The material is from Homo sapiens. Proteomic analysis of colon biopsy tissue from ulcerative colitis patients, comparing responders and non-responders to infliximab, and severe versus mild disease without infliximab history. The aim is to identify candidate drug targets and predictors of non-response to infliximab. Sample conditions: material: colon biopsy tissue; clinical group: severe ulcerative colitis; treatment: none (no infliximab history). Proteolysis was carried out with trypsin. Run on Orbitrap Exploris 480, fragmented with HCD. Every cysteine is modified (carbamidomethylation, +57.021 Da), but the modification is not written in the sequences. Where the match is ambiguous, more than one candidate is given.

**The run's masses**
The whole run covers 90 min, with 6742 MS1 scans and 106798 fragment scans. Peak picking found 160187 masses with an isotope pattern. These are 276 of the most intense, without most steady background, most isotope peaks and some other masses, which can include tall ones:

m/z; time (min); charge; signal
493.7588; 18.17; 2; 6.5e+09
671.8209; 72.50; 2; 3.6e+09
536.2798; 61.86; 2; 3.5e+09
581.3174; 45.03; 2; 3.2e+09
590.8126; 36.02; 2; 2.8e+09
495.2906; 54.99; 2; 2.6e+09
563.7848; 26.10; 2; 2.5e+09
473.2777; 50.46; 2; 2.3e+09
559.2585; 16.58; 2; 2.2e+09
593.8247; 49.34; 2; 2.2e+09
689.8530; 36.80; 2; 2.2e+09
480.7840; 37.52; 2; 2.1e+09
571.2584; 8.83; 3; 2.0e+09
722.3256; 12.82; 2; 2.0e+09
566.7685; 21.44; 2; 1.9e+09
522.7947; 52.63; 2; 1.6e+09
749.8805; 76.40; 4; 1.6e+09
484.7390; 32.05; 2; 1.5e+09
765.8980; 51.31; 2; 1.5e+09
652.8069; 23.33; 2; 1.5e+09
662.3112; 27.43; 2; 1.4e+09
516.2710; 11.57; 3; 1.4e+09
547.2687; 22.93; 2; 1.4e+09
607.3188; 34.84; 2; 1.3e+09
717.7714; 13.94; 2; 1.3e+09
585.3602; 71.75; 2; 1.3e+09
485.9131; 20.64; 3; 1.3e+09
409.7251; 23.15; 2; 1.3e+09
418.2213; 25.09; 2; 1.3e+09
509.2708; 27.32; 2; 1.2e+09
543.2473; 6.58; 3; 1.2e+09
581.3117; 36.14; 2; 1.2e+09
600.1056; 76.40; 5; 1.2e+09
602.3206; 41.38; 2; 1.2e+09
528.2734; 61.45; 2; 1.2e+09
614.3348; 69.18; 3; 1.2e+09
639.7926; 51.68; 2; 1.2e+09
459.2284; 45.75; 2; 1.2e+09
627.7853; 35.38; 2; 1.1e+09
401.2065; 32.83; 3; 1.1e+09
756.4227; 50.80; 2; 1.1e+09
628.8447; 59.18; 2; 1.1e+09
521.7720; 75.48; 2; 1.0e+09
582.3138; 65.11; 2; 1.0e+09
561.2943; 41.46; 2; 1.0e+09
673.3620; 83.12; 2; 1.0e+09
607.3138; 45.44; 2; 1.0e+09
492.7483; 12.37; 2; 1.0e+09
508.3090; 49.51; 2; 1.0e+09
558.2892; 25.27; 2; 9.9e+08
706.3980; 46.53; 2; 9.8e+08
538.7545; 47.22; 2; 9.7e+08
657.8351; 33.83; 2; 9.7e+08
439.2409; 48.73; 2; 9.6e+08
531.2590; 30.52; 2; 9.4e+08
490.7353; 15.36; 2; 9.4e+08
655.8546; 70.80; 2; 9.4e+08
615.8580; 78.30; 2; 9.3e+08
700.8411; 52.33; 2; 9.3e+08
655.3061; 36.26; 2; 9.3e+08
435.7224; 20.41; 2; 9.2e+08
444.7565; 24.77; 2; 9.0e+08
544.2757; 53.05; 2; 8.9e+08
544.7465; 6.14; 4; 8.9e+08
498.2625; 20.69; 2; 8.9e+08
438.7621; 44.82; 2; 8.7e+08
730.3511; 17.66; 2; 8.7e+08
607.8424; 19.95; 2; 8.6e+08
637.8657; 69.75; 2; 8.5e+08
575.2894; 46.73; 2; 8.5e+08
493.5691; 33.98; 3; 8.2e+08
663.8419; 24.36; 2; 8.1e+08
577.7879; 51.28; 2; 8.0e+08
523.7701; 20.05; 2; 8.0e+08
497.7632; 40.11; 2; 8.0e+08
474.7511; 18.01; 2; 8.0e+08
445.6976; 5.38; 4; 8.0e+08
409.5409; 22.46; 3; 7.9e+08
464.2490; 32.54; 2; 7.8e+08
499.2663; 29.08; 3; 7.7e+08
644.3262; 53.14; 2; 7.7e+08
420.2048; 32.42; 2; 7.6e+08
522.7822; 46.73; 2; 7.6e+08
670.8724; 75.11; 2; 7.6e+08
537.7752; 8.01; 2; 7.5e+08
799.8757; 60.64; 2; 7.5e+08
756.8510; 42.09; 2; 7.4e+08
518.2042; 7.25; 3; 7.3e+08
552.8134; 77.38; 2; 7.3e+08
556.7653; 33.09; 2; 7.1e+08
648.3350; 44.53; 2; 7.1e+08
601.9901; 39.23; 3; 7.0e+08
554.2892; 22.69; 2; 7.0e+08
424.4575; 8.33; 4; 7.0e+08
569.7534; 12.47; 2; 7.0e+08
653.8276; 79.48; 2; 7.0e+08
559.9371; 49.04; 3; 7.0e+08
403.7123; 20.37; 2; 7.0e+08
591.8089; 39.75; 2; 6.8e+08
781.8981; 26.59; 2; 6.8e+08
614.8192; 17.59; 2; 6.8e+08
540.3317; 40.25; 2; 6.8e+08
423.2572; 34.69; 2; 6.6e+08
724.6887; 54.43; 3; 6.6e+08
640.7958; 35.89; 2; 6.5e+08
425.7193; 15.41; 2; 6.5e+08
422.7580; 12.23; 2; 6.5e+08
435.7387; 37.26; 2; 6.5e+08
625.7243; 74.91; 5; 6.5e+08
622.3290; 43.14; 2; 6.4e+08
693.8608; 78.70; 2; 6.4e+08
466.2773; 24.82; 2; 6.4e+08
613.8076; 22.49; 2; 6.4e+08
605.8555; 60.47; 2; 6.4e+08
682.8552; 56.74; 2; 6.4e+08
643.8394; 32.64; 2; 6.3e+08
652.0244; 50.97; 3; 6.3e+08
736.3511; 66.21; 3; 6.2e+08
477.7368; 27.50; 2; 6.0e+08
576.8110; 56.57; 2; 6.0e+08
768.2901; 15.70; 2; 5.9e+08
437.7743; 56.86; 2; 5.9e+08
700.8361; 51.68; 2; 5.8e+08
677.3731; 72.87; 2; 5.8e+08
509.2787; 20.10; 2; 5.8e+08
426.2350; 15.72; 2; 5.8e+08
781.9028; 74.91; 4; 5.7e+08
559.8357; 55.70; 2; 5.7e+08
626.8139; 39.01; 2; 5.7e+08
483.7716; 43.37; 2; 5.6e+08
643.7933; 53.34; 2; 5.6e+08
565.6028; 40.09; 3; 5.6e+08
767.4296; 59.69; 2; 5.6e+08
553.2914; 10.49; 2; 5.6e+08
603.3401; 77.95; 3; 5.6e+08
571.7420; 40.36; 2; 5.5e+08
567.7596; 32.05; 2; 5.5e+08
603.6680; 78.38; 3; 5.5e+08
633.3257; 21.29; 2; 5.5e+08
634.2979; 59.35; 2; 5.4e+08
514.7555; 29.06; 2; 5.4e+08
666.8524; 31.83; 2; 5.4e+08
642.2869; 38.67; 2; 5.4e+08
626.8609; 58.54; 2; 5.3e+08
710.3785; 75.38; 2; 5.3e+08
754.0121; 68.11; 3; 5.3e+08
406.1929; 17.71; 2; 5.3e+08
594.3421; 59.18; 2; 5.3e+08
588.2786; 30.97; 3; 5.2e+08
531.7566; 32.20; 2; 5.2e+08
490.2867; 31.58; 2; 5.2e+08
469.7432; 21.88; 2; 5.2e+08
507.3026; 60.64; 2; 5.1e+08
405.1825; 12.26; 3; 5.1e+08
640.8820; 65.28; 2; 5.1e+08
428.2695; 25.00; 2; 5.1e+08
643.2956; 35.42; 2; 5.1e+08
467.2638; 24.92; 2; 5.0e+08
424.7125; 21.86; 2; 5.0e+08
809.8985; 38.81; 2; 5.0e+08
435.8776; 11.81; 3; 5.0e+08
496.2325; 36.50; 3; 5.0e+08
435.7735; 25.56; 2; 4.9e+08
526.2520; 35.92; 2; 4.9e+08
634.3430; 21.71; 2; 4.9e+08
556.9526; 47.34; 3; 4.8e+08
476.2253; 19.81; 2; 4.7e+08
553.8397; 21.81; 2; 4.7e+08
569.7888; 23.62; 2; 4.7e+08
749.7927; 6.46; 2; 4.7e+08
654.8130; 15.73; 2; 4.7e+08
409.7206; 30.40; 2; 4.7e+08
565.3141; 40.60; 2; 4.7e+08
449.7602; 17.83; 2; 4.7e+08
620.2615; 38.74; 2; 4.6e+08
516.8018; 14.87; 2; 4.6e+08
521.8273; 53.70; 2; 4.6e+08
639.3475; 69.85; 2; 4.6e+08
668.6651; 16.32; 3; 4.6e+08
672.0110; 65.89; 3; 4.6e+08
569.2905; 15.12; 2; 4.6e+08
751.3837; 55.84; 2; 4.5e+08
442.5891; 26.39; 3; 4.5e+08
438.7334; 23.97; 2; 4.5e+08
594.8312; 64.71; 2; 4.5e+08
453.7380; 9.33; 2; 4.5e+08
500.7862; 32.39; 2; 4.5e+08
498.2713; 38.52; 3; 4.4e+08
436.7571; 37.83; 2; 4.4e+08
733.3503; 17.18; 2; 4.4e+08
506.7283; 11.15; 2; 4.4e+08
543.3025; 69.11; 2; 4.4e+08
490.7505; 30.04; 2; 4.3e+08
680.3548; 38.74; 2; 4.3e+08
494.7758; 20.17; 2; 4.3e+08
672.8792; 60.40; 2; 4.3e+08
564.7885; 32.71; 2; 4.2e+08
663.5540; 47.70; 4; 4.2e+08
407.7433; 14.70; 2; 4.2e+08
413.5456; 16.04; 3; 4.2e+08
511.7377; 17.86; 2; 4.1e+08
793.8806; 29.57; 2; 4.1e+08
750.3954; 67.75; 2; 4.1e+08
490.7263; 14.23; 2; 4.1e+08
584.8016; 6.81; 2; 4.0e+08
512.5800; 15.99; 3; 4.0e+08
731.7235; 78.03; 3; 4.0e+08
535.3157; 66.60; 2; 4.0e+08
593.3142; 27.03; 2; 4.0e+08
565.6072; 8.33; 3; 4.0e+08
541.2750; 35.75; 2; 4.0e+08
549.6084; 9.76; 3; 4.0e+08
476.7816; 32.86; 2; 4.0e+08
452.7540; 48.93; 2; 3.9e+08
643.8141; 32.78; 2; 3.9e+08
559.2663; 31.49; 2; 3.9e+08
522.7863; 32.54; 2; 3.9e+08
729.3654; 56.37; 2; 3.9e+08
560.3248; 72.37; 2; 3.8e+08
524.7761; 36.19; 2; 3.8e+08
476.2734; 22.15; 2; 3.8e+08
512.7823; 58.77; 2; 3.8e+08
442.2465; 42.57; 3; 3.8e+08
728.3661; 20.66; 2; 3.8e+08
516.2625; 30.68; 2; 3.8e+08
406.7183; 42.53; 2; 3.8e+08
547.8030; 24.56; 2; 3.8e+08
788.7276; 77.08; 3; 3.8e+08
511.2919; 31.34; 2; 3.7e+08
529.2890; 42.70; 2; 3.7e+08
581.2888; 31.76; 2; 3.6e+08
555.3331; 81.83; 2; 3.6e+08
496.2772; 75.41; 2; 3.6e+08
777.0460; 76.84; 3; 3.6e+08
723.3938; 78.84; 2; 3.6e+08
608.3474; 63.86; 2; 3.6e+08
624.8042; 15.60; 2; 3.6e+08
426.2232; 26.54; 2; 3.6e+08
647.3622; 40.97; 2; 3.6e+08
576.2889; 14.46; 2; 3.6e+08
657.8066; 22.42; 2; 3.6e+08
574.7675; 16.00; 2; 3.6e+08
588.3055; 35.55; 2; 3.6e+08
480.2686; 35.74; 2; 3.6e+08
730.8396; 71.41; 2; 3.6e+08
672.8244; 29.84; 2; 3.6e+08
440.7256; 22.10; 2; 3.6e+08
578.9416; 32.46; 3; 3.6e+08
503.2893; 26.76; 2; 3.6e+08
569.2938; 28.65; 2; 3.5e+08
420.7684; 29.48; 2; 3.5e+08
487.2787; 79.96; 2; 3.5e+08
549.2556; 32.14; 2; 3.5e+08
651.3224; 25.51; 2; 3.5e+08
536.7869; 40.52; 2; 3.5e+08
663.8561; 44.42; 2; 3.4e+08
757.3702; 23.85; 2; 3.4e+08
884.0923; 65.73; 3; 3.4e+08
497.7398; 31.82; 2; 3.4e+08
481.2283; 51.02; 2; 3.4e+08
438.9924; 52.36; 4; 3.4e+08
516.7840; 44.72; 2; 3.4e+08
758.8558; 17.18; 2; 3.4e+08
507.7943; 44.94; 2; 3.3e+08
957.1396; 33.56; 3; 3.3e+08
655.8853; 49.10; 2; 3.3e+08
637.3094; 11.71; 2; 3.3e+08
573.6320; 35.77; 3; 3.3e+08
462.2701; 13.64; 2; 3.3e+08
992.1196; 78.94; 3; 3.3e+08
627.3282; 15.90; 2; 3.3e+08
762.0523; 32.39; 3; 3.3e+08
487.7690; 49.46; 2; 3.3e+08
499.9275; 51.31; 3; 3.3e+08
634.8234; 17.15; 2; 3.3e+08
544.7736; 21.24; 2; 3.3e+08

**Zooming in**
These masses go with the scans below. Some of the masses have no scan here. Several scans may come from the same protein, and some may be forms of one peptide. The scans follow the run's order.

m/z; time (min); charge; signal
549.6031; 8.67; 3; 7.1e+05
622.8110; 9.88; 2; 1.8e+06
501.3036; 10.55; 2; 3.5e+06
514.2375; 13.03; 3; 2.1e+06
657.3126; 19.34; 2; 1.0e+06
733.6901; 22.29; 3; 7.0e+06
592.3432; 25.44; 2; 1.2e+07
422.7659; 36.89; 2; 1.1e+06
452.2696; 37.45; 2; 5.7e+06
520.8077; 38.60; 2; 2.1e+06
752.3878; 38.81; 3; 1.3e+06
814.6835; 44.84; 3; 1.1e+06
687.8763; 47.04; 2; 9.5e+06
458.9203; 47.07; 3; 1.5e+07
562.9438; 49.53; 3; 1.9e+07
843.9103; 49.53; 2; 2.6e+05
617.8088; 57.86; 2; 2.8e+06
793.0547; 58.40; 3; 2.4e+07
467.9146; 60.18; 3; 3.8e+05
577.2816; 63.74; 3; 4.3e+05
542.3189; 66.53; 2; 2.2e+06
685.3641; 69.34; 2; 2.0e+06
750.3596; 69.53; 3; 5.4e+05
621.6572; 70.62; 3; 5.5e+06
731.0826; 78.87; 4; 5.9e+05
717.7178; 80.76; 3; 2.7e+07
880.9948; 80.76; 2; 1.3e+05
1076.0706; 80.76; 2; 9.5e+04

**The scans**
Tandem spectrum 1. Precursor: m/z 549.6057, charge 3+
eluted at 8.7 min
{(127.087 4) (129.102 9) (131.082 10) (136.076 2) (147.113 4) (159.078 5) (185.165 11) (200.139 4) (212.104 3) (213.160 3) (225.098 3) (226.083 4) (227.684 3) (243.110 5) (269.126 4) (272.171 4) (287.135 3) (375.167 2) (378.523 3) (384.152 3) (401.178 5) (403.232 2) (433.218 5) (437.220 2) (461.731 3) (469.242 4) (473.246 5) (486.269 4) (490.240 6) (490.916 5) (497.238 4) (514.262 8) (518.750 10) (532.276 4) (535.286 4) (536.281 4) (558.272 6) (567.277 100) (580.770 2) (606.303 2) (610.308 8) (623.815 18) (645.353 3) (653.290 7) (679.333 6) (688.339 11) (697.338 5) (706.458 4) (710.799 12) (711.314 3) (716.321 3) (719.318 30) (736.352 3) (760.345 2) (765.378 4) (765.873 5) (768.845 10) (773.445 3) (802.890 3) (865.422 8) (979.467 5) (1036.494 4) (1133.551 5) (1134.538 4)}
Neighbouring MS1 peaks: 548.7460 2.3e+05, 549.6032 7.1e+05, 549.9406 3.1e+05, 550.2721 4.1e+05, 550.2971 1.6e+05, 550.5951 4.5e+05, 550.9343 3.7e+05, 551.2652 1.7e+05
Candidates:
1. SAQNLPGGGPASHSNPR [firm]
Protein: Centrosomal protein of 41 kDa (CEP41, Q9BYV8)
Assignments: 131.082: a2+ | 159.078: b2+ | 212.104: int. NP | 225.098: int. SH | 243.110: int. QN | 269.126: b3-H2O+ | 272.171: y2+ | 287.135: b3+ | 384.152: b4-NH3+ | 401.178: b4+ | 433.218: y8++ | 461.731: y9++ | 473.246: y4+ | 486.269: a5+ | 490.240: y10++ | 497.238: b5-NH3+ | 514.262: b5+ | 518.750: y11++ | 558.272: y12-H2O++ | 567.277: y12++ | 610.308: y5+ | 623.815: y13++ | 679.333: y6-H2O+ | 697.338: y6+ | 736.352: y15-NH3++ | 865.422: y8+ | 979.467: y10+ | 1036.494: y11+ | 1133.551: y12+

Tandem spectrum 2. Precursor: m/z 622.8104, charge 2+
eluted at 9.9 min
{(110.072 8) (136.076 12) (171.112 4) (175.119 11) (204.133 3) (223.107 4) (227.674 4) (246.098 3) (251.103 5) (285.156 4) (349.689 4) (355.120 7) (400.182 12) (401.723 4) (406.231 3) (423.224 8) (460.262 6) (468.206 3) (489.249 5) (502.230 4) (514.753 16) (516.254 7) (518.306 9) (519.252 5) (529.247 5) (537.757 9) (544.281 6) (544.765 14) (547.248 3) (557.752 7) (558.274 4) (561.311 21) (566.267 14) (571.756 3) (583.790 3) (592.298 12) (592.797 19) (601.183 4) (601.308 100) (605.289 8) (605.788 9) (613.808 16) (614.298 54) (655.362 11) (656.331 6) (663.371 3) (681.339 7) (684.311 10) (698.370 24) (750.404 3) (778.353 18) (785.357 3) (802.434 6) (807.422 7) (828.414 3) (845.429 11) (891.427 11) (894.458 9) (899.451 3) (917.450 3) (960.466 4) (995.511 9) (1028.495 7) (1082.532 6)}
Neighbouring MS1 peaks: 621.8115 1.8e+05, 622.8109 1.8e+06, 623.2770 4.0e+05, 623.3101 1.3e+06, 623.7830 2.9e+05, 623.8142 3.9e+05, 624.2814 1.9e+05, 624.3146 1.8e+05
Candidates:
1. LGNDFHTNK[Carbamyl]R [good]
Protein: Small ribosomal subunit protein eS17 (RPS17, P08708)
Assignments: 110.072: Imm-H | 171.112: b2+ | 175.119: y1+ | 285.156: b3+ | 349.689: y5++ | 400.182: b4+ | 423.224: y6++ | 460.262: y3+ | 519.252: a5+ | 529.247: b5-H2O+ | 537.757: y8++ | 544.281: y4-NH3+ | 547.248: b5+ | 557.752: y9-NH3++ | 561.311: y4+ | 566.267: y9++ | 613.808: precursor-H2O++ | 614.298: precursor-NH3++ | 681.339: y5-NH3+ | 684.311: b6+ | 698.370: y5+ | 785.357: b7+ | 828.414: y6-NH3+ | 845.429: y6+ | 960.466: y7+

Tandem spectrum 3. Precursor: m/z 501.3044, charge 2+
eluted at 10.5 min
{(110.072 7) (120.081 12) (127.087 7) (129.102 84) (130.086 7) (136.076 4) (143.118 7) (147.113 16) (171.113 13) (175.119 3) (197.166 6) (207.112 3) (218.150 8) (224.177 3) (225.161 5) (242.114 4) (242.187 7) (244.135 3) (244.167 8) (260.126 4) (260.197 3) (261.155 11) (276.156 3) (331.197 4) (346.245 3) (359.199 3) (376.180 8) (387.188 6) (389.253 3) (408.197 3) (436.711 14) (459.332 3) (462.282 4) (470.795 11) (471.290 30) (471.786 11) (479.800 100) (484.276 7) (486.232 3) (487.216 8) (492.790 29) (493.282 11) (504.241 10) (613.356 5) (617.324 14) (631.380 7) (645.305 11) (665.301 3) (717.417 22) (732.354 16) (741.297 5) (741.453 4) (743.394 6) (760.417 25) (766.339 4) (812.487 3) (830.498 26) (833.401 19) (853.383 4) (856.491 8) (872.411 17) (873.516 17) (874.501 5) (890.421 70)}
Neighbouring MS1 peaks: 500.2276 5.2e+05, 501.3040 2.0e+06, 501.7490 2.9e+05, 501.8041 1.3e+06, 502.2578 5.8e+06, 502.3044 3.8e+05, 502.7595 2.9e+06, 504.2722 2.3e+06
Candidates:
1. KLEELK[Carbamyl]AK [fair]
Protein: Translation machinery-associated protein 7 (TMA7, Q9Y2S6) (or a close relative), if the peptide is right
Assignments: 129.102: y1-H2O+ | 130.086: y1-NH3+ | 147.113: y1+ | 218.150: y2+ | 224.177: b2-H2O+ | 225.161: b2-NH3+ | 242.187: b2+ | 389.253: y3+ | 492.790: precursor-NH3++ | 613.356: b5+ | 631.380: y5+ | 743.394: y6-NH3+ | 760.417: y6+ | 856.491: y7-NH3+ | 873.516: y7+

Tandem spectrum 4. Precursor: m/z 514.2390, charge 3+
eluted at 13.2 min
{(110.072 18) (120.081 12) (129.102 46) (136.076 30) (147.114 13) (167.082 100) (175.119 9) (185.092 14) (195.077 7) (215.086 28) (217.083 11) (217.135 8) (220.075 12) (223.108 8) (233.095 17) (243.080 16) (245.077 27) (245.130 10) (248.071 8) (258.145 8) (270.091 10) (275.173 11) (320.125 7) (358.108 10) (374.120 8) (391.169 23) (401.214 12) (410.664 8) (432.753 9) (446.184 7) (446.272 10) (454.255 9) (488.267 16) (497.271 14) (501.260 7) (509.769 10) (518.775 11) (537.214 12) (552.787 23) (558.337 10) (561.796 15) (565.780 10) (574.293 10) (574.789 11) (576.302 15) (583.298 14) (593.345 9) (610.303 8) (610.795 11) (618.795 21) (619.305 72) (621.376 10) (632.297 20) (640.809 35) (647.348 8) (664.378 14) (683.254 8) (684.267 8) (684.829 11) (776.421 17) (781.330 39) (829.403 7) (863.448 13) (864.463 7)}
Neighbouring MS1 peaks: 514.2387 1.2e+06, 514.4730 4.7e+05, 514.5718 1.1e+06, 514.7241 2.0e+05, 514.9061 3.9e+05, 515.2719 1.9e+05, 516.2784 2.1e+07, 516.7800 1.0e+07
Candidates:
1. EMDEEDKAFK[Carbamyl]QK [good]
Protein: Translation machinery-associated protein 7 (TMA7, Q9Y2S6)
Assignments: 120.081: Imm-F | 129.102: y1-H2O+ | 147.114: y1+ | 233.095: a2+ | 243.080: b2-H2O+ | 258.145: y2-NH3+ | 275.173: y2+ | 358.108: b3-H2O+ | 374.120: int. DEE | 446.272: y3+ | 454.255: y7++ | 509.769: y8-H2O++ | 518.775: y8++ | 574.293: y9-H2O++ | 574.789: y9-NH3++ | 583.298: y9++ | 593.345: y4+ | 632.297: y10-NH3++ | 640.809: y10++ | 647.348: y5-NH3+ | 664.378: y5+

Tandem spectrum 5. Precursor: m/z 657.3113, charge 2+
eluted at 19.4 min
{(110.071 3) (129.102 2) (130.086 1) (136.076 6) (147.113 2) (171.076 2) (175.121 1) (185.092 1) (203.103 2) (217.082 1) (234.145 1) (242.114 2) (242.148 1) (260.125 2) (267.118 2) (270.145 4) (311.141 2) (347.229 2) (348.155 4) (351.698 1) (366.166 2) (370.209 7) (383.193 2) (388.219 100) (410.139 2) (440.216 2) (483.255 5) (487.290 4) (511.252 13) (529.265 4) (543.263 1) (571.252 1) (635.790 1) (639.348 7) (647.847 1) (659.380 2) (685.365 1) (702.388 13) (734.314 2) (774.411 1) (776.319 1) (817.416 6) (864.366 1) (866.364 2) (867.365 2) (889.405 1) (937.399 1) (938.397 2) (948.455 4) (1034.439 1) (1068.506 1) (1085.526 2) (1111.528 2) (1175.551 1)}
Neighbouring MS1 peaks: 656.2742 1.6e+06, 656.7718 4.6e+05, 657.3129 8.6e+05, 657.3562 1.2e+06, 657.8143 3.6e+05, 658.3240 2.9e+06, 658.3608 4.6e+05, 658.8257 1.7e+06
Candidates:
1. TTYMDPTGK[Carbamyl]TR [good]
Protein: ADP-sugar pyrophosphatase (NUDT5, Q9UKK9)
Assignments: 136.076: Imm-Y | 175.121: y1+ | 185.092: b2-H2O+ | 203.103: b2+ | 348.155: b3-H2O+ | 351.698: y6++ | 366.166: b3+ | 685.365: y6-NH3+ | 702.388: y6+ | 817.416: y7+ | 867.365: b8+ | 948.455: y8+ | 1111.528: y9+

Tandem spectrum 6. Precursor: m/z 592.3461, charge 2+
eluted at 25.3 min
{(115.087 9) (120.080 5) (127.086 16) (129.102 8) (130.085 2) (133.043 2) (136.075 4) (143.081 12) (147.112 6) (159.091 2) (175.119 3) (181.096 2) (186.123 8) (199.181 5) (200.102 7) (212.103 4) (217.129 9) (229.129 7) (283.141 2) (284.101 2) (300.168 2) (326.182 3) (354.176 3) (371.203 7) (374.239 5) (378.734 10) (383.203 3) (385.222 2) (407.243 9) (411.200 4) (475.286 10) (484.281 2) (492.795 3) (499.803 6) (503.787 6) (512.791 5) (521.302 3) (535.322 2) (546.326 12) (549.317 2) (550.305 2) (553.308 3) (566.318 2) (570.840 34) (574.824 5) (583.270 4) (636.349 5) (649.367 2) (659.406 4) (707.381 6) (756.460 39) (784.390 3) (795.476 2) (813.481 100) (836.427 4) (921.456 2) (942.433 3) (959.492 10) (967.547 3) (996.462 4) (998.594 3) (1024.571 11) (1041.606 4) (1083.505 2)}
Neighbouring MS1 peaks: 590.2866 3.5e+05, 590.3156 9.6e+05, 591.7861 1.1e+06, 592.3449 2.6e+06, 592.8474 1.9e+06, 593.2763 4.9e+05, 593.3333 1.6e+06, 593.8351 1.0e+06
Candidates:
1. AAGK[Carbamyl]GPLATGGIK [good]
Protein: Translation machinery-associated protein 7 (TMA7, Q9Y2S6)
Assignments: 115.087: a2+ | 129.102: y1-H2O+ | 130.085: y1-NH3+ | 143.081: b2+ | 147.112: y1+ | 200.102: b3+ | 229.129: int. GK[Carbamyl] | 300.168: int. AGK[Carbamyl] | 326.182: int. K[Carbamyl]GP | 354.176: b4-NH3+ | 371.203: b4+ | 374.239: y4+ | 378.734: y8++ | 383.203: int. GK[Carbamyl]GP | 407.243: y9++ | 411.200: b5-NH3+ | 475.286: y5+ | 484.281: y10-NH3++ | 492.795: y10++ | 512.791: y11-NH3++ | 521.302: y11++ | 546.326: y6+ | 659.406: y7+ | 756.460: y8+ | 795.476: y9-H2O+ | 813.481: y9+ | 967.547: y10-NH3+ | 1024.571: y11-NH3+ | 1041.606: y11+

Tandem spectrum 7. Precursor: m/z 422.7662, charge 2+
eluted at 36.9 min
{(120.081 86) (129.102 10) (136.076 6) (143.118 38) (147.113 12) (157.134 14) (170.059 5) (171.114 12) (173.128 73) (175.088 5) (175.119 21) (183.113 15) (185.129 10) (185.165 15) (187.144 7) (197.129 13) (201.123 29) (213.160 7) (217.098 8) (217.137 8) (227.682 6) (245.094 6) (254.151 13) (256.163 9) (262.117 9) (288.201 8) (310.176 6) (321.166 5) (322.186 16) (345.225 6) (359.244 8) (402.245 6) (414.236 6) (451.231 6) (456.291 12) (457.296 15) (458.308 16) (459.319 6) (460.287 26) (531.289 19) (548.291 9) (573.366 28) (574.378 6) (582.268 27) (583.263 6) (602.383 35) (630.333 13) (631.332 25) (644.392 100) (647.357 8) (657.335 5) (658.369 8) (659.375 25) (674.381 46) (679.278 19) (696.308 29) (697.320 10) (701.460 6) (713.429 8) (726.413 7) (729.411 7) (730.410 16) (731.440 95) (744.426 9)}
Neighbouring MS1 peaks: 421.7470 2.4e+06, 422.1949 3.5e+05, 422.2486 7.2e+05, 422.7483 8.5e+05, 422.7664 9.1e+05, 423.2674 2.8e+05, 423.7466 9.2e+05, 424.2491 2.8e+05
Candidates:
1. ISALTALR [firm]
Protein: Perforin-1 (PRF1, P14222)
Assignments: 173.128: a2+ | 175.119: y1+ | 183.113: b2-H2O+ | 201.123: b2+ | 254.151: b3-H2O+ | 288.201: y2+ | 359.244: y3+ | 460.287: y4+ | 573.366: y5+ | 713.429: y7-H2O+ | 731.440: y7+

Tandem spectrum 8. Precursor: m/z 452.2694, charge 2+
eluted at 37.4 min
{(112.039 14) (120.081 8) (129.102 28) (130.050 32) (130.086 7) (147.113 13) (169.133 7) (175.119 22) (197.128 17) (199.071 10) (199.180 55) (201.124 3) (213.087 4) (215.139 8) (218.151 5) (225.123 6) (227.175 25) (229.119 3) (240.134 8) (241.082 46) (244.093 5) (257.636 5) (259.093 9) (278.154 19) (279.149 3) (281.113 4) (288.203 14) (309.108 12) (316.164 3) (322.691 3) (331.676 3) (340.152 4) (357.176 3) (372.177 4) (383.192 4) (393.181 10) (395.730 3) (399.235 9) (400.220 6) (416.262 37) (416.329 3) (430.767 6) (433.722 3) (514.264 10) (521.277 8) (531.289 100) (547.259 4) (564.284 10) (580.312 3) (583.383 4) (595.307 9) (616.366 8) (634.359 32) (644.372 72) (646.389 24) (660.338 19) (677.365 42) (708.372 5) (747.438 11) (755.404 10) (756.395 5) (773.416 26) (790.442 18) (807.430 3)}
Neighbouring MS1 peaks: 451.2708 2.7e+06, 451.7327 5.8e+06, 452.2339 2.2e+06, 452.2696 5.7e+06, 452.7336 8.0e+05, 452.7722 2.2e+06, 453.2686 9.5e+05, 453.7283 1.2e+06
Candidates:
1. LLLK[Carbamyl]DMK [good]
Protein: Signal peptidase complex subunit 3 (SPCS3, P61009)
Assignments: 129.102: y1-H2O+ | 130.086: y1-NH3+ | 147.113: y1+ | 199.180: a2+ | 227.175: b2+ | 278.154: y2+ | 393.181: y3+ | 395.730: y6++ | 400.220: int. LK[Carbamyl]D | 547.259: y4-NH3+ | 564.284: y4+ | 660.338: y5-NH3+ | 677.365: y5+ | 773.416: y6-NH3+ | 790.442: y6+

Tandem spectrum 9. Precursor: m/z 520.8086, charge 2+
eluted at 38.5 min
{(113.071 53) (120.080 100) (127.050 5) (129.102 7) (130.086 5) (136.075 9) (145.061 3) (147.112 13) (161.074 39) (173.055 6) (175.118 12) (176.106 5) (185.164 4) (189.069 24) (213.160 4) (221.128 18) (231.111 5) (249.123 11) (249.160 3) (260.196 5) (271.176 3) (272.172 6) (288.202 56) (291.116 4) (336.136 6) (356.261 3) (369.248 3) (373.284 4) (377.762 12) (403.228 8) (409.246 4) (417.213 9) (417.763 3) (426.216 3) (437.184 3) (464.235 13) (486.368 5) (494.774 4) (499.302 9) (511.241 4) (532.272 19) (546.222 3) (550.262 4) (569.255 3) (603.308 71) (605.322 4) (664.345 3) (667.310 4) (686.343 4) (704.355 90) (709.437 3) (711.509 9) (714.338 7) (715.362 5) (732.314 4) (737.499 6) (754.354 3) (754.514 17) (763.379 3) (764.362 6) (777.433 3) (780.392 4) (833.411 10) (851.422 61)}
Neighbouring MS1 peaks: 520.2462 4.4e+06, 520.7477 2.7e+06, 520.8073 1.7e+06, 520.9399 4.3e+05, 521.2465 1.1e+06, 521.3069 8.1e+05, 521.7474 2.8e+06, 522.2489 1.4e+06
Candidates:
1. GDNPK[Carbamyl]LLLK [tentative]
Protein: Signal peptidase complex subunit 3 (SPCS3, P61009), if the peptide is right
Assignments: 129.102: y1-H2O+ | 130.086: y1-NH3+ | 145.061: a2+ | 147.112: y1+ | 173.055: b2+ | 260.196: y2+ | 369.248: y6-NH3++ | 373.284: y3+ | 377.762: y6++ | 486.368: y4+ | 754.514: y6+

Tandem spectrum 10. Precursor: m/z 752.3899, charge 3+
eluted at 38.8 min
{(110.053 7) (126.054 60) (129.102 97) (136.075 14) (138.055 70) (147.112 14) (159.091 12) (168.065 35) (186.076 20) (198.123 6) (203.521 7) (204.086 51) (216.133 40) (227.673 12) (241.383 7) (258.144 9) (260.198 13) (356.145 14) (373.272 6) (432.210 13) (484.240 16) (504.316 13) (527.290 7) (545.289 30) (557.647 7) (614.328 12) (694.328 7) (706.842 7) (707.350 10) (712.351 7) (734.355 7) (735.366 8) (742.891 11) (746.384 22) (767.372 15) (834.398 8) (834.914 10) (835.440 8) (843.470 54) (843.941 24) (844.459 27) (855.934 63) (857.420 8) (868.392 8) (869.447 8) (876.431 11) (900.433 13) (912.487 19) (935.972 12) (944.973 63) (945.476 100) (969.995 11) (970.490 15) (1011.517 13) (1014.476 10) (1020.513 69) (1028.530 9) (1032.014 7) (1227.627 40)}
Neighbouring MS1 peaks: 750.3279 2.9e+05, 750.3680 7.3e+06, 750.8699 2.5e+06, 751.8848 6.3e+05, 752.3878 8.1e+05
Candidates:
1. SKTDLPEEKPDATPQNPFLK [firm]
Protein: SH3 and PX domain-containing protein 2B (SH3PXD2B, A1X283)
Assignments: 129.102: y1-H2O+ | 147.112: y1+ | 159.091: b3++ | 198.123: b2-H2O+ | 216.133: b2+ | 260.198: y2+ | 356.145: int. PEE | 432.210: b4+ | 484.240: int. PEEK | 504.316: y4+ | 527.290: b5-H2O+ | 545.289: b5+ | 614.328: y11++ | 706.842: b13++ | 742.891: y13++ | 746.384: precursor-H2O+++ | 843.470: y7+ | 855.934: y15++ | 876.431: b16++ | 900.433: b8+ | 912.487: y16++ | 969.995: y17++ | 970.490: y17++ iso1 | 1011.517: b9-NH3+ | 1020.513: y18++ | 1028.530: b9+ | 1227.627: y11+

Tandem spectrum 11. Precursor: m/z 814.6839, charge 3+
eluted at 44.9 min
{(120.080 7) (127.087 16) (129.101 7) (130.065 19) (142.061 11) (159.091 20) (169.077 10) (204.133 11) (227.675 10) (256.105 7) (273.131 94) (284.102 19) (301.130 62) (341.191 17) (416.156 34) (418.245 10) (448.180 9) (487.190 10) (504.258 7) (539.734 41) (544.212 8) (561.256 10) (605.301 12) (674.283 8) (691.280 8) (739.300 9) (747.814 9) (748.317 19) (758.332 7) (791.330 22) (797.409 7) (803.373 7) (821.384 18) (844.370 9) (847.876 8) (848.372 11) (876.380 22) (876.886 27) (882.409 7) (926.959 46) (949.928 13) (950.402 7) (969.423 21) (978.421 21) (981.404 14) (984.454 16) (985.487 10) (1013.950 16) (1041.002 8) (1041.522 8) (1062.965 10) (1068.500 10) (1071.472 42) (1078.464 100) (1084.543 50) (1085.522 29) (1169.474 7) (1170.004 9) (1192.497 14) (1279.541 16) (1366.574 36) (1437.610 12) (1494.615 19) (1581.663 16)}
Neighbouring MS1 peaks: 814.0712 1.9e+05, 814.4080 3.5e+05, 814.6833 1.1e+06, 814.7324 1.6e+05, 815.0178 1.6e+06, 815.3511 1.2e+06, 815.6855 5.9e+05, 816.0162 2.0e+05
Candidates:
1. NWDAGFGLSGASSNPCSETYHGK [firm]
Protein: Carboxypeptidase A1 (CPA1, P15085)
Assignments: 120.080: Imm-F | 129.101: y1-H2O+ | 159.091: Imm-W | 204.133: y2+ | 273.131: a2+ | 284.102: b2-NH3+ | 301.130: b2+ | 341.191: y3+ | 416.156: b3+ | 487.190: b4+ | 504.258: y4+ | 539.734: y9++ | 544.212: b5+ | 605.301: y5+ | 691.280: b6+ | 739.300: y14-NH3++ | 747.814: y14++ | 748.317: b7+ | 791.330: y15++ | 803.373: y7-H2O+ | 821.384: y7+ | 844.370: b8-NH3+ | 847.876: y16++ | 848.372: y16++ iso1 | 876.380: y17++ | 876.886: y17++ iso1 | 949.928: y18++ | 969.423: y19-H2O++ | 978.421: y19++ | 981.404: y8+ | 1013.950: y20++ | 1062.965: y21-NH3++ | 1071.472: y21++ | 1078.464: y9+ | 1192.497: y10+ | 1279.541: y11+ | 1366.574: y12+ | 1437.610: y13+ | 1494.615: y14+ | 1581.663: y15+

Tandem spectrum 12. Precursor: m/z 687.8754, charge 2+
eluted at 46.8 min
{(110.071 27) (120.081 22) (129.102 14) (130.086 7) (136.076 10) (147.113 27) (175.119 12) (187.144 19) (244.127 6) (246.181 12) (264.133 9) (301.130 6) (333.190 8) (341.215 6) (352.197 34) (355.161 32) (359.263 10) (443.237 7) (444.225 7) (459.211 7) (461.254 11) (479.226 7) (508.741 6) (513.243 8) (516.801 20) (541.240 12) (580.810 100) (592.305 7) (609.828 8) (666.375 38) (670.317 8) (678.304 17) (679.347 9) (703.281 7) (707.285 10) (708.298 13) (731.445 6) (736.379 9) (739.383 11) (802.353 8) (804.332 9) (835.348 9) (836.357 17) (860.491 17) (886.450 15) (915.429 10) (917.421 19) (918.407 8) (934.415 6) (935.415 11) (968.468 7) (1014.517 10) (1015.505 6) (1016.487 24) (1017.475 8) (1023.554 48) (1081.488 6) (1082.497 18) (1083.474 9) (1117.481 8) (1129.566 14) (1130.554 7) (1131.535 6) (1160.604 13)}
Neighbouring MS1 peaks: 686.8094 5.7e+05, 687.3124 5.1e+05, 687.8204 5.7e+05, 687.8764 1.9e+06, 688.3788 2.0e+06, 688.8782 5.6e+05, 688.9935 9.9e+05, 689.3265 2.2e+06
Candidates:
1. TLHYECIVLVK [firm]
Protein: ADP-sugar pyrophosphatase (NUDT5, Q9UKK9)
Assignments: 110.071: Imm-H | 129.102: y1-H2O+ | 130.086: y1-NH3+ | 136.076: Imm-Y | 147.113: y1+ | 187.144: a2+ | 246.181: y2+ | 301.130: int. HY | 352.197: b3+ | 359.263: y3+ | 459.211: b7++ | 508.741: b8++ | 580.810: y9++ | 731.445: y6+ | 804.332: b6+ | 860.491: y7+ | 917.421: b7+ | 1016.487: b8+ | 1023.554: y8+ | 1129.566: b9+ | 1160.604: y9+
Probably co-isolated: QYFVQWCADR/2 at m/z 686.81, with 175.119: y1+ | 835.348: y6+ | 934.415: y7+ | 1081.488: y8+ | 1083.474: b8+

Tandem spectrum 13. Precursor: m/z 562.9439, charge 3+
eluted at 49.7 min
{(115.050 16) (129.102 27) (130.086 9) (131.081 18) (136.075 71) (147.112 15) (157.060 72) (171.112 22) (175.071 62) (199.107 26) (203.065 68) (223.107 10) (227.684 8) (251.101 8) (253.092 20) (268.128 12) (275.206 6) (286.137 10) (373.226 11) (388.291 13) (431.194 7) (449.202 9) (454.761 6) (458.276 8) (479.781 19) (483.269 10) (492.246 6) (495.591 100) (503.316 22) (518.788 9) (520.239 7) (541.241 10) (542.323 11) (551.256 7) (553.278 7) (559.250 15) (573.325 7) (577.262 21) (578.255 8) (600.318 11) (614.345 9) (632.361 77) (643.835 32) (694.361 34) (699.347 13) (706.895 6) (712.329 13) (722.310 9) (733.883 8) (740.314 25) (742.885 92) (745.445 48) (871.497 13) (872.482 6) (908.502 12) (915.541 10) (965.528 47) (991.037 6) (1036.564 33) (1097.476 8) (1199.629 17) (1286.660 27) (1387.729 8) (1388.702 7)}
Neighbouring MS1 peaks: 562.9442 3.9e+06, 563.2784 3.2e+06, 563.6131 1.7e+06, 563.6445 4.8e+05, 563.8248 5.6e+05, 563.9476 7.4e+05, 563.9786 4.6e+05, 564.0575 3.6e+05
Candidates:
1. SDPTSYAGYIEDLKK [firm]
Protein: Sodium/potassium-transporting ATPase subunit beta-3 (ATP1B3, P54709)
Assignments: 129.102: y1-H2O+ | 130.086: y1-NH3+ | 136.075: Imm-Y | 147.112: y1+ | 171.112: int. PT-CO | 175.071: a2+ | 199.107: int. PT | 203.065: b2+ | 223.107: int. SY-CO | 251.101: int. SY | 268.128: int. PTS-H2O | 275.206: y2+ | 286.137: int. PTS | 373.226: y6++ | 388.291: y3+ | 449.202: int. PTSY | 454.761: y7++ | 483.269: y8++ | 495.591: y13+++ | 503.316: y4+ | 518.788: y9++ | 520.239: int. PTSYA | 577.262: int. PTSYAG | 600.318: y10++ | 614.345: y5-H2O+ | 632.361: y5+ | 643.835: y11++ | 694.361: y12++ | 733.883: y13-H2O++ | 742.885: y13++ | 745.445: y6+ | 908.502: y7+ | 965.528: y8+ | 1036.564: y9+ | 1199.629: y10+ | 1286.660: y11+

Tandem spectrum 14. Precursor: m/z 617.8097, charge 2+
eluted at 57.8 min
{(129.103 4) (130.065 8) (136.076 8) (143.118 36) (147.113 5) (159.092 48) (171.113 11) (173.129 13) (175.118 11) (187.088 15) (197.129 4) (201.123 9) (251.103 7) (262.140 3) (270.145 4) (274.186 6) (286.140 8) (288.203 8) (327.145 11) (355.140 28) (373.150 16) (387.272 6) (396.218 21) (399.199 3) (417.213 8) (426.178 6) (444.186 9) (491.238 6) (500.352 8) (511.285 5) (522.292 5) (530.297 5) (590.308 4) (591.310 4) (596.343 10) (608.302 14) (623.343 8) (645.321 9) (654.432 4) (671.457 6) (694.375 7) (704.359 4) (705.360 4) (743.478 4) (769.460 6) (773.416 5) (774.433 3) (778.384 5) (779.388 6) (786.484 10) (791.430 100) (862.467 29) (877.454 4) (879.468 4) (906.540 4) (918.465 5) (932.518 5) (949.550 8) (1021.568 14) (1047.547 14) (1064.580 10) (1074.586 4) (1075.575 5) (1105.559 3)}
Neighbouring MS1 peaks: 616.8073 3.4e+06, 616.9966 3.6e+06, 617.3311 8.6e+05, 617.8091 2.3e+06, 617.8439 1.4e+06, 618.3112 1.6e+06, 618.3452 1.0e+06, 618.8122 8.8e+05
Candidates:
1. EGWAPATFIDK [firm]
Protein: SH3 and PX domain-containing protein 2B (SH3PXD2B, A1X283)
Assignments: 129.103: y1-H2O+ | 147.113: y1+ | 159.092: Imm-W | 262.140: y2+ | 270.145: int. PAT | 355.140: b3-H2O+ | 373.150: b3+ | 396.218: y7++ | 417.213: int. PATF | 426.178: b4-H2O+ | 444.186: b4+ | 522.292: y4+ | 530.297: int. PATFI | 623.343: y5+ | 645.321: int. PATFID | 694.375: y6+ | 773.416: y7-H2O+ | 791.430: y7+ | 862.467: y8+ | 1105.559: y10+
Probably co-isolated: SLSSSLQAPVVSTVGMQR/3 at m/z 616.33, with 175.118: y1+ | 201.123: b2+ | 491.238: y4+ | 590.308: y5+ | 778.384: y7+ | 877.454: y8+

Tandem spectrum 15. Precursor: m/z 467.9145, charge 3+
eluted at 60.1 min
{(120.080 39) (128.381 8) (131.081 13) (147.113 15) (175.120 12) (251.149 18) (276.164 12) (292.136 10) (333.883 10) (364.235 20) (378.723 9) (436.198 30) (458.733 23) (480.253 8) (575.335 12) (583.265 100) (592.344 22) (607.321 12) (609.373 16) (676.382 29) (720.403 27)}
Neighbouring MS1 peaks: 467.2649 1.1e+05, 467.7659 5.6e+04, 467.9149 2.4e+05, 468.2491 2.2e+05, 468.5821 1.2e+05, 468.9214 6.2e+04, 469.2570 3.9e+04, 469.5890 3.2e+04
Candidates:
1. LHLLDQVFCTR [firm]
Protein: FYVE, RhoGEF and PH domain-containing protein 3 (FGD3, Q5JSP0)
Assignments: 120.080: Imm-F | 175.120: y1+ | 251.149: b2+ | 276.164: y2+ | 292.136: y4++ | 364.235: b3+ | 436.198: y3+ | 583.265: y4+ | 592.344: b5+ | 720.403: b6+

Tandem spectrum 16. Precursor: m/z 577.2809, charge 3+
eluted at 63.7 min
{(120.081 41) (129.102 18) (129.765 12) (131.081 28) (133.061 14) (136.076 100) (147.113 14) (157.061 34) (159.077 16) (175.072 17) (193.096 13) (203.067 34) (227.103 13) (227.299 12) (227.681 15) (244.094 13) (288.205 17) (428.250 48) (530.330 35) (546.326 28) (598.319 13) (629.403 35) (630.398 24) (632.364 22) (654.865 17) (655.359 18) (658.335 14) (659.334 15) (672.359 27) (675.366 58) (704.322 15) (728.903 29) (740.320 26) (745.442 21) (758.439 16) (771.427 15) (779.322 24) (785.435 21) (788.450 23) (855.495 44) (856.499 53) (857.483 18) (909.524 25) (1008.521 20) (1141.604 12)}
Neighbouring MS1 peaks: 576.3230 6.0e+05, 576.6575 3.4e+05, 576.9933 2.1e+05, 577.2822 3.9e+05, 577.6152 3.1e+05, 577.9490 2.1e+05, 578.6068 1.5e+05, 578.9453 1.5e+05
Relative to scan 13, the neutral mass is about 43.01 Da heavier. The peaks in common include scan 13's b2+ and y1+. Shifted by that mass: that scan's y4+ to 546.326, y5+ to 675.366, y6+ to 788.450.
Candidates:
1. SDPTSYAGYIEDLK[Carbamyl]K [good]
Protein: Sodium/potassium-transporting ATPase subunit beta-3 (ATP1B3, P54709)
Assignments: 129.102: y1-H2O+ | 136.076: Imm-Y | 147.113: y1+ | 175.072: a2+ | 203.067: b2+ | 546.326: y4+ | 658.335: y5-NH3+ | 675.366: y5+ | 771.427: y6-NH3+ | 779.322: b8+ | 788.450: y6+

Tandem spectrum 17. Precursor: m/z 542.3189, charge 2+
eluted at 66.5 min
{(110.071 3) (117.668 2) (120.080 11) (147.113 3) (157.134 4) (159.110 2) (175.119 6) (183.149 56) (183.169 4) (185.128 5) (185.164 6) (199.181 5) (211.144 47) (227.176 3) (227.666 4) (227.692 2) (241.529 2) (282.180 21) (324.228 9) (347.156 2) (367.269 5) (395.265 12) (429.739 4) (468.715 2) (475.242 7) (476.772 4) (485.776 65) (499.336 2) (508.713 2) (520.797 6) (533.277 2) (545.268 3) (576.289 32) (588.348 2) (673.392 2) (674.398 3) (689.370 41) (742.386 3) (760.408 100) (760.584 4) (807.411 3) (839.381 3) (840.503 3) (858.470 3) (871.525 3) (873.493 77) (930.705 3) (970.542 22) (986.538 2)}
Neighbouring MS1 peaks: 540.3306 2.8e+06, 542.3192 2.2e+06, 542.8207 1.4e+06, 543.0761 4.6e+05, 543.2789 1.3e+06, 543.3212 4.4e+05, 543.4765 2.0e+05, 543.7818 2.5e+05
Candidates:
1. LPLALTNWR [firm]
Protein: Perforin-1 (PRF1, P14222)
Assignments: 157.134: int. LA-CO | 175.119: y1+ | 183.149: a2+ | 185.128: int. LA | 211.144: b2+ | 282.180: int. PLA | 324.228: b3+ | 367.269: a4+ | 395.265: b4+ | 475.242: y3+ | 476.772: y8-H2O++ | 485.776: y8++ | 576.289: y4+ | 689.370: y5+ | 760.408: y6+ | 873.493: y7+ | 970.542: y8+

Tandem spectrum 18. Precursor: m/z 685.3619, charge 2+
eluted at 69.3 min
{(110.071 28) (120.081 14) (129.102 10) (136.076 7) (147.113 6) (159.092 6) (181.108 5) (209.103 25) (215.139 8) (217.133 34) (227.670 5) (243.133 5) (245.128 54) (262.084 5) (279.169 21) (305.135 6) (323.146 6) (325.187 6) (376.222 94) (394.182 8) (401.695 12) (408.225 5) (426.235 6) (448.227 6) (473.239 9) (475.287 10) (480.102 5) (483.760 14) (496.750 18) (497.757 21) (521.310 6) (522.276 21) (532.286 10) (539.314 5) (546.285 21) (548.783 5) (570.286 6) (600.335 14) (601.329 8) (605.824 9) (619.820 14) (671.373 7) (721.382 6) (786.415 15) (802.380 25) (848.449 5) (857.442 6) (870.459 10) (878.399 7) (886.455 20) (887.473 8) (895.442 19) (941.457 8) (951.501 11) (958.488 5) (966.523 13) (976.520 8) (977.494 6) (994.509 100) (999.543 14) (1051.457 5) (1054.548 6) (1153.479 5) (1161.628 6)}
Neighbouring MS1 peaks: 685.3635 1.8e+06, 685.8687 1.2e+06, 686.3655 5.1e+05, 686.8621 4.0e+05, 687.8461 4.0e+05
Candidates:
1. HANAKPFEVPFL [firm]
Protein: ADP-sugar pyrophosphatase (NUDT5, Q9UKK9)
Assignments: 110.071: Imm-H | 120.081: Imm-F | 181.108: a2+ | 209.103: b2+ | 217.133: int. PF-CO | 245.128: int. PF | 279.169: y2+ | 305.135: b3-H2O+ | 323.146: b3+ | 376.222: y3+ | 394.182: b4+ | 448.227: b8++ | 473.239: int. PFEV | 475.287: y4+ | 497.757: b9++ | 522.276: b5+ | 546.285: b10++ | 619.820: b11++ | 848.449: y7+ | 895.442: b8+ | 994.509: b9+ | 1161.628: y10+

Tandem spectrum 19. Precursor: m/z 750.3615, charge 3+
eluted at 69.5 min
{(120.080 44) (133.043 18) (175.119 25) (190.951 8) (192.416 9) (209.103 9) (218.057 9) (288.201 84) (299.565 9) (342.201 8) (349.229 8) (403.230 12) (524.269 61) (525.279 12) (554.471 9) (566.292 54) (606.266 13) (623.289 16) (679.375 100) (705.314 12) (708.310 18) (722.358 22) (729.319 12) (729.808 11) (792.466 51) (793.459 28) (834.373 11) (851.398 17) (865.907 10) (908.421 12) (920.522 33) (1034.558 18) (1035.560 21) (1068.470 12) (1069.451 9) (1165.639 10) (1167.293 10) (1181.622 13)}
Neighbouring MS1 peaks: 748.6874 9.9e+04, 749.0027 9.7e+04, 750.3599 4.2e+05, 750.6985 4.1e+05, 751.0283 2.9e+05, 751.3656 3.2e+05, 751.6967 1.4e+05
Candidates:
1. AHDQK[Carbamyl]VEGCFNQLLYDIR [good]
Protein: Tetraspanin-1 (TSPAN1, O60635)
Assignments: 120.080: Imm-F | 133.043: Imm-C(cam) | 175.119: y1+ | 209.103: b2+ | 218.057: int. GC | 288.201: y2+ | 403.230: y3+ | 566.292: y4+ | 606.266: b5-NH3+ | 623.289: b5+ | 679.375: y5+ | 722.358: b6+ | 729.319: b12++ | 792.466: y6+ | 834.373: b7-NH3+ | 851.398: b7+ | 908.421: b8+ | 920.522: y7+ | 1034.558: y8+ | 1035.560: y8+ iso1 | 1181.622: y9+

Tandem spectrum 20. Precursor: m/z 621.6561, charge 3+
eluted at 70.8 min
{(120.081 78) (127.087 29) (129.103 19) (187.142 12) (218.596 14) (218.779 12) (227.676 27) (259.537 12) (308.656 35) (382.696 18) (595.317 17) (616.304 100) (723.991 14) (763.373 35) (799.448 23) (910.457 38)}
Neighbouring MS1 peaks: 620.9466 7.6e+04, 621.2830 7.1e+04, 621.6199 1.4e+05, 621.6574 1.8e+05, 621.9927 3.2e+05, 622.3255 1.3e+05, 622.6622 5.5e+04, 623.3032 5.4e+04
Candidates: unidentified

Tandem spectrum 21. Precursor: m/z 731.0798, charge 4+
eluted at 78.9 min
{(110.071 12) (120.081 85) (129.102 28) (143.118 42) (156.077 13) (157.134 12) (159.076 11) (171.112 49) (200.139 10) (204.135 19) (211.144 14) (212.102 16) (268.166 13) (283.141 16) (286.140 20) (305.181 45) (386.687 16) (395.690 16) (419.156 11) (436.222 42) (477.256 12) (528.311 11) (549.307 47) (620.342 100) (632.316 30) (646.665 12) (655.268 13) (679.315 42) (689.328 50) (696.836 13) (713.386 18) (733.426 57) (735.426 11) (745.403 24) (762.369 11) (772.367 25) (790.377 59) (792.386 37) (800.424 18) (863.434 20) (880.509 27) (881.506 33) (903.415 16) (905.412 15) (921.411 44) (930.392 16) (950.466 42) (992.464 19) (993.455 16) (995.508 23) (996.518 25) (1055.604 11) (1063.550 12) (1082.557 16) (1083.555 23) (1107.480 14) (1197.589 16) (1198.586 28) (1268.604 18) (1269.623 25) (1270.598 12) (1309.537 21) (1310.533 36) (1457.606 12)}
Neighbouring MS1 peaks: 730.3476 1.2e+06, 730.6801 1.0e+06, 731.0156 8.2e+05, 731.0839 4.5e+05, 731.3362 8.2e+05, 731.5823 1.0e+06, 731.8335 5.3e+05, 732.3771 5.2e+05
Candidates: none found
Seems to contain ions of: KADCTITMADSDFLALMTGK/3 at m/z 730.35, with 200.139: b2+ | 204.135: y2+ | 305.181: y3+ | 436.222: y4+ | 549.307: y5+ | 620.342: y6+ | 689.328: b6+ | 733.426: y7+ | 790.377: b7+ | 921.411: b8+ | 1082.557: y10+ | 1107.480: b10+ | 1197.589: y11+ | 1309.537: b12+

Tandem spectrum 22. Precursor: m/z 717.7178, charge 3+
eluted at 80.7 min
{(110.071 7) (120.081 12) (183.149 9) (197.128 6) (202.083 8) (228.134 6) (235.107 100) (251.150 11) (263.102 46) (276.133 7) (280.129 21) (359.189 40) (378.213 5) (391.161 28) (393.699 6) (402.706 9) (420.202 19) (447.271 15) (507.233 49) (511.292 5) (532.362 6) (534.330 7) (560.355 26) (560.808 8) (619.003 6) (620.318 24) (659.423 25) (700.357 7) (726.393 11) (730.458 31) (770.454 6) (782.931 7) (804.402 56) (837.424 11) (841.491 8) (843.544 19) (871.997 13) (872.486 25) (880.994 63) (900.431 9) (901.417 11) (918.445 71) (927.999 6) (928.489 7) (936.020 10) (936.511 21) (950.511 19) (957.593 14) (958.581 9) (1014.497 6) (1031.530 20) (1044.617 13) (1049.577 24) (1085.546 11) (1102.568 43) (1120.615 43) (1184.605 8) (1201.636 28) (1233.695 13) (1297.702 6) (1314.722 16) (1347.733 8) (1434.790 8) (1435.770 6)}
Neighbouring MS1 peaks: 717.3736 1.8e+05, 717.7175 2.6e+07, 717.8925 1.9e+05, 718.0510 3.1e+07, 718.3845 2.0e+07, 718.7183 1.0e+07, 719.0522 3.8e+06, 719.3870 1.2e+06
Candidates:
1. DFQPVLHLVALNSPLSGGMR [firm]
Protein: Collagen alpha-1(XVIII) chain (COL18A1, P39060)
Assignments: 110.071: Imm-H | 120.081: Imm-F | 197.128: int. PV | 202.083: int. NS | 228.134: int. LN | 235.107: a2+ | 251.150: int. LH | 263.102: b2+ | 276.133: int. FQ | 359.189: y7++ | 391.161: b3+ | 393.699: y8-H2O++ | 402.706: y8++ | 420.202: y4+ | 447.271: int. PVLH | 507.233: y5+ | 560.355: int. PVLHL | 560.808: b10++ | 620.318: y6+ | 659.423: int. PVLHLV | 726.393: y14++ | 782.931: y15++ | 804.402: y8+ | 837.424: b7+ | 871.997: y17-H2O++ | 872.486: y17-NH3++ | 880.994: y17++ | 900.431: y9-H2O+ | 901.417: y9-NH3+ | 918.445: y9+ | 936.020: y18-H2O++ | 936.511: y18-NH3++ | 950.511: b8+ | 1014.497: y10-NH3+ | 1031.530: y10+ | 1049.577: b9+ | 1085.546: y11-NH3+ | 1102.568: y11+ | 1120.615: b10+ | 1184.605: y12-NH3+ | 1201.636: y12+ | 1233.695: b11+ | 1297.702: y13-NH3+ | 1314.722: y13+ | 1347.733: b12+

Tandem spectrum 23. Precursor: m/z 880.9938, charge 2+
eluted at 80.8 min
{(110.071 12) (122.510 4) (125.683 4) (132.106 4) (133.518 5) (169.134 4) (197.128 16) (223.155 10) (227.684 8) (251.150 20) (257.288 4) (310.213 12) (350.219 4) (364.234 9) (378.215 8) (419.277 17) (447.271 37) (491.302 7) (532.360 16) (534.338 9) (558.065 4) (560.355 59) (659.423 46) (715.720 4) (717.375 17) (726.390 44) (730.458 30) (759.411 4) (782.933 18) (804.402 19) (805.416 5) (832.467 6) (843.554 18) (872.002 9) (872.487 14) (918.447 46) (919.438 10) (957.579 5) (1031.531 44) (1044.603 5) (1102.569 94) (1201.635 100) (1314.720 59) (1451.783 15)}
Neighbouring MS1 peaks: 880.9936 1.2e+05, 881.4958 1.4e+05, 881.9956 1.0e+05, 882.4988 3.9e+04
Relative to scan 22, the neutral mass is about 390.16 Da lighter. The two peak together, so the shorter may have broken off the longer in the ion source. The peaks in common include scan 22's y8+, y9+, y10+, y11+, y12+, y13+, y14++ and y15++. Shifted by that mass: scan 22's b7+ to 447.271 (b4+ here), b8+ to 560.355 (b5+ here), b9+ to 659.423 (b6+ here), b10+ to 730.458 (b7+ here), b11+ to 843.554 (b8+ here).
Candidates:
1. PVLHLVALNSPLSGGMR [firm]
Protein: Collagen alpha-1(XVIII) chain (COL18A1, P39060)
Assignments: 110.071: Imm-H | 169.134: a2+ | 197.128: b2+ | 223.155: int. LH-CO | 251.150: int. LH | 310.213: b3+ | 350.219: int. VLH | 364.234: int. LHL | 419.277: a4+ | 447.271: b4+ | 532.360: a5+ | 560.355: b5+ | 659.423: b6+ | 717.375: y7+ | 726.390: y14++ | 730.458: b7+ | 782.933: y15++ | 804.402: y8+ | 832.467: y16++ | 843.554: b8+ | 872.487: precursor-NH3++ | 918.447: y9+ | 957.579: b9+ | 1031.531: y10+ | 1102.569: y11+ | 1201.635: y12+ | 1314.720: y13+ | 1451.783: y14+

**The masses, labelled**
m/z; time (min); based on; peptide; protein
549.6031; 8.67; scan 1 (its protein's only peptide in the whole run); SAQNLPGGGPASHSNPR; CEP41 (rests on one peptide)
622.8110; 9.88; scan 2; LGNDFHTNK[Carbamyl]R; RPS17
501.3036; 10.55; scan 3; KLEELK[Carbamyl]AK (uncertain); TMA7 (or a close relative), if the peptide is right
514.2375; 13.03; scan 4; EMDEEDKAFK[Carbamyl]QK; TMA7
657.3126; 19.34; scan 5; TTYMDPTGK[Carbamyl]TR; NUDT5
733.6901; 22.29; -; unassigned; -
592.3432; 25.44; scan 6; AAGK[Carbamyl]GPLATGGIK; TMA7
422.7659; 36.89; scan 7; ISALTALR; PRF1
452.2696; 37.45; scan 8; LLLK[Carbamyl]DMK; SPCS3
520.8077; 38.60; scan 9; GDNPK[Carbamyl]LLLK (only a guess); SPCS3, if the peptide is right
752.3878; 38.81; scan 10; SKTDLPEEKPDATPQNPFLK; SH3PXD2B
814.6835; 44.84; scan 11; NWDAGFGLSGASSNPCSETYHGK; CPA1
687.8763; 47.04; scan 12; TLHYECIVLVK; NUDT5
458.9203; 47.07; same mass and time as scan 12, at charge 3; TLHYECIVLVK; NUDT5
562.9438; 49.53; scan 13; SDPTSYAGYIEDLKK; ATP1B3
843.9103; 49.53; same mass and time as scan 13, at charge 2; SDPTSYAGYIEDLKK; ATP1B3
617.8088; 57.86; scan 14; EGWAPATFIDK; SH3PXD2B
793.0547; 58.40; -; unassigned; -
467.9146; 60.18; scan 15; LHLLDQVFCTR; FGD3
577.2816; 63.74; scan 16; SDPTSYAGYIEDLK[Carbamyl]K; ATP1B3
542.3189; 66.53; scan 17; LPLALTNWR; PRF1
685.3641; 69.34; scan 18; HANAKPFEVPFL; NUDT5
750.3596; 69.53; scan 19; AHDQK[Carbamyl]VEGCFNQLLYDIR; TSPAN1
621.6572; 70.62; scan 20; unassigned; -
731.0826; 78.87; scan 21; unassigned; -
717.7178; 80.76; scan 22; DFQPVLHLVALNSPLSGGMR; COL18A1
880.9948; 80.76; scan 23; PVLHLVALNSPLSGGMR; COL18A1
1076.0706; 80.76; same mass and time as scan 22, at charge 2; DFQPVLHLVALNSPLSGGMR; COL18A1

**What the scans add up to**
- Scans 4 and 6: 2 peptides of Translation machinery-associated protein 7 (TMA7, Q9Y2S6). These scans cover residues 21-32 and 47-59 of its 64 residues. Scan 3 may belong here too.
- Scans 5, 12 and 18: 3 peptides of ADP-sugar pyrophosphatase (NUDT5, Q9UKK9). These scans cover residues 34-44, 71-81 and 206-217 of its 219 residues.
- Scans 7 and 17: 2 peptides of Perforin-1 (PRF1, P14222). These scans cover residues 88-96 and 233-240 of its 555 residues.
- Scans 10 and 14: 2 peptides of SH3 and PX domain-containing protein 2B (SH3PXD2B, A1X283). These scans cover residues 414-424 and 618-637 of its 911 residues.
- Scans 22 and 23: 2 peptides of Collagen alpha-1(XVIII) chain (COL18A1, P39060). These scans cover residues 1576-1595 of its 1754 residues.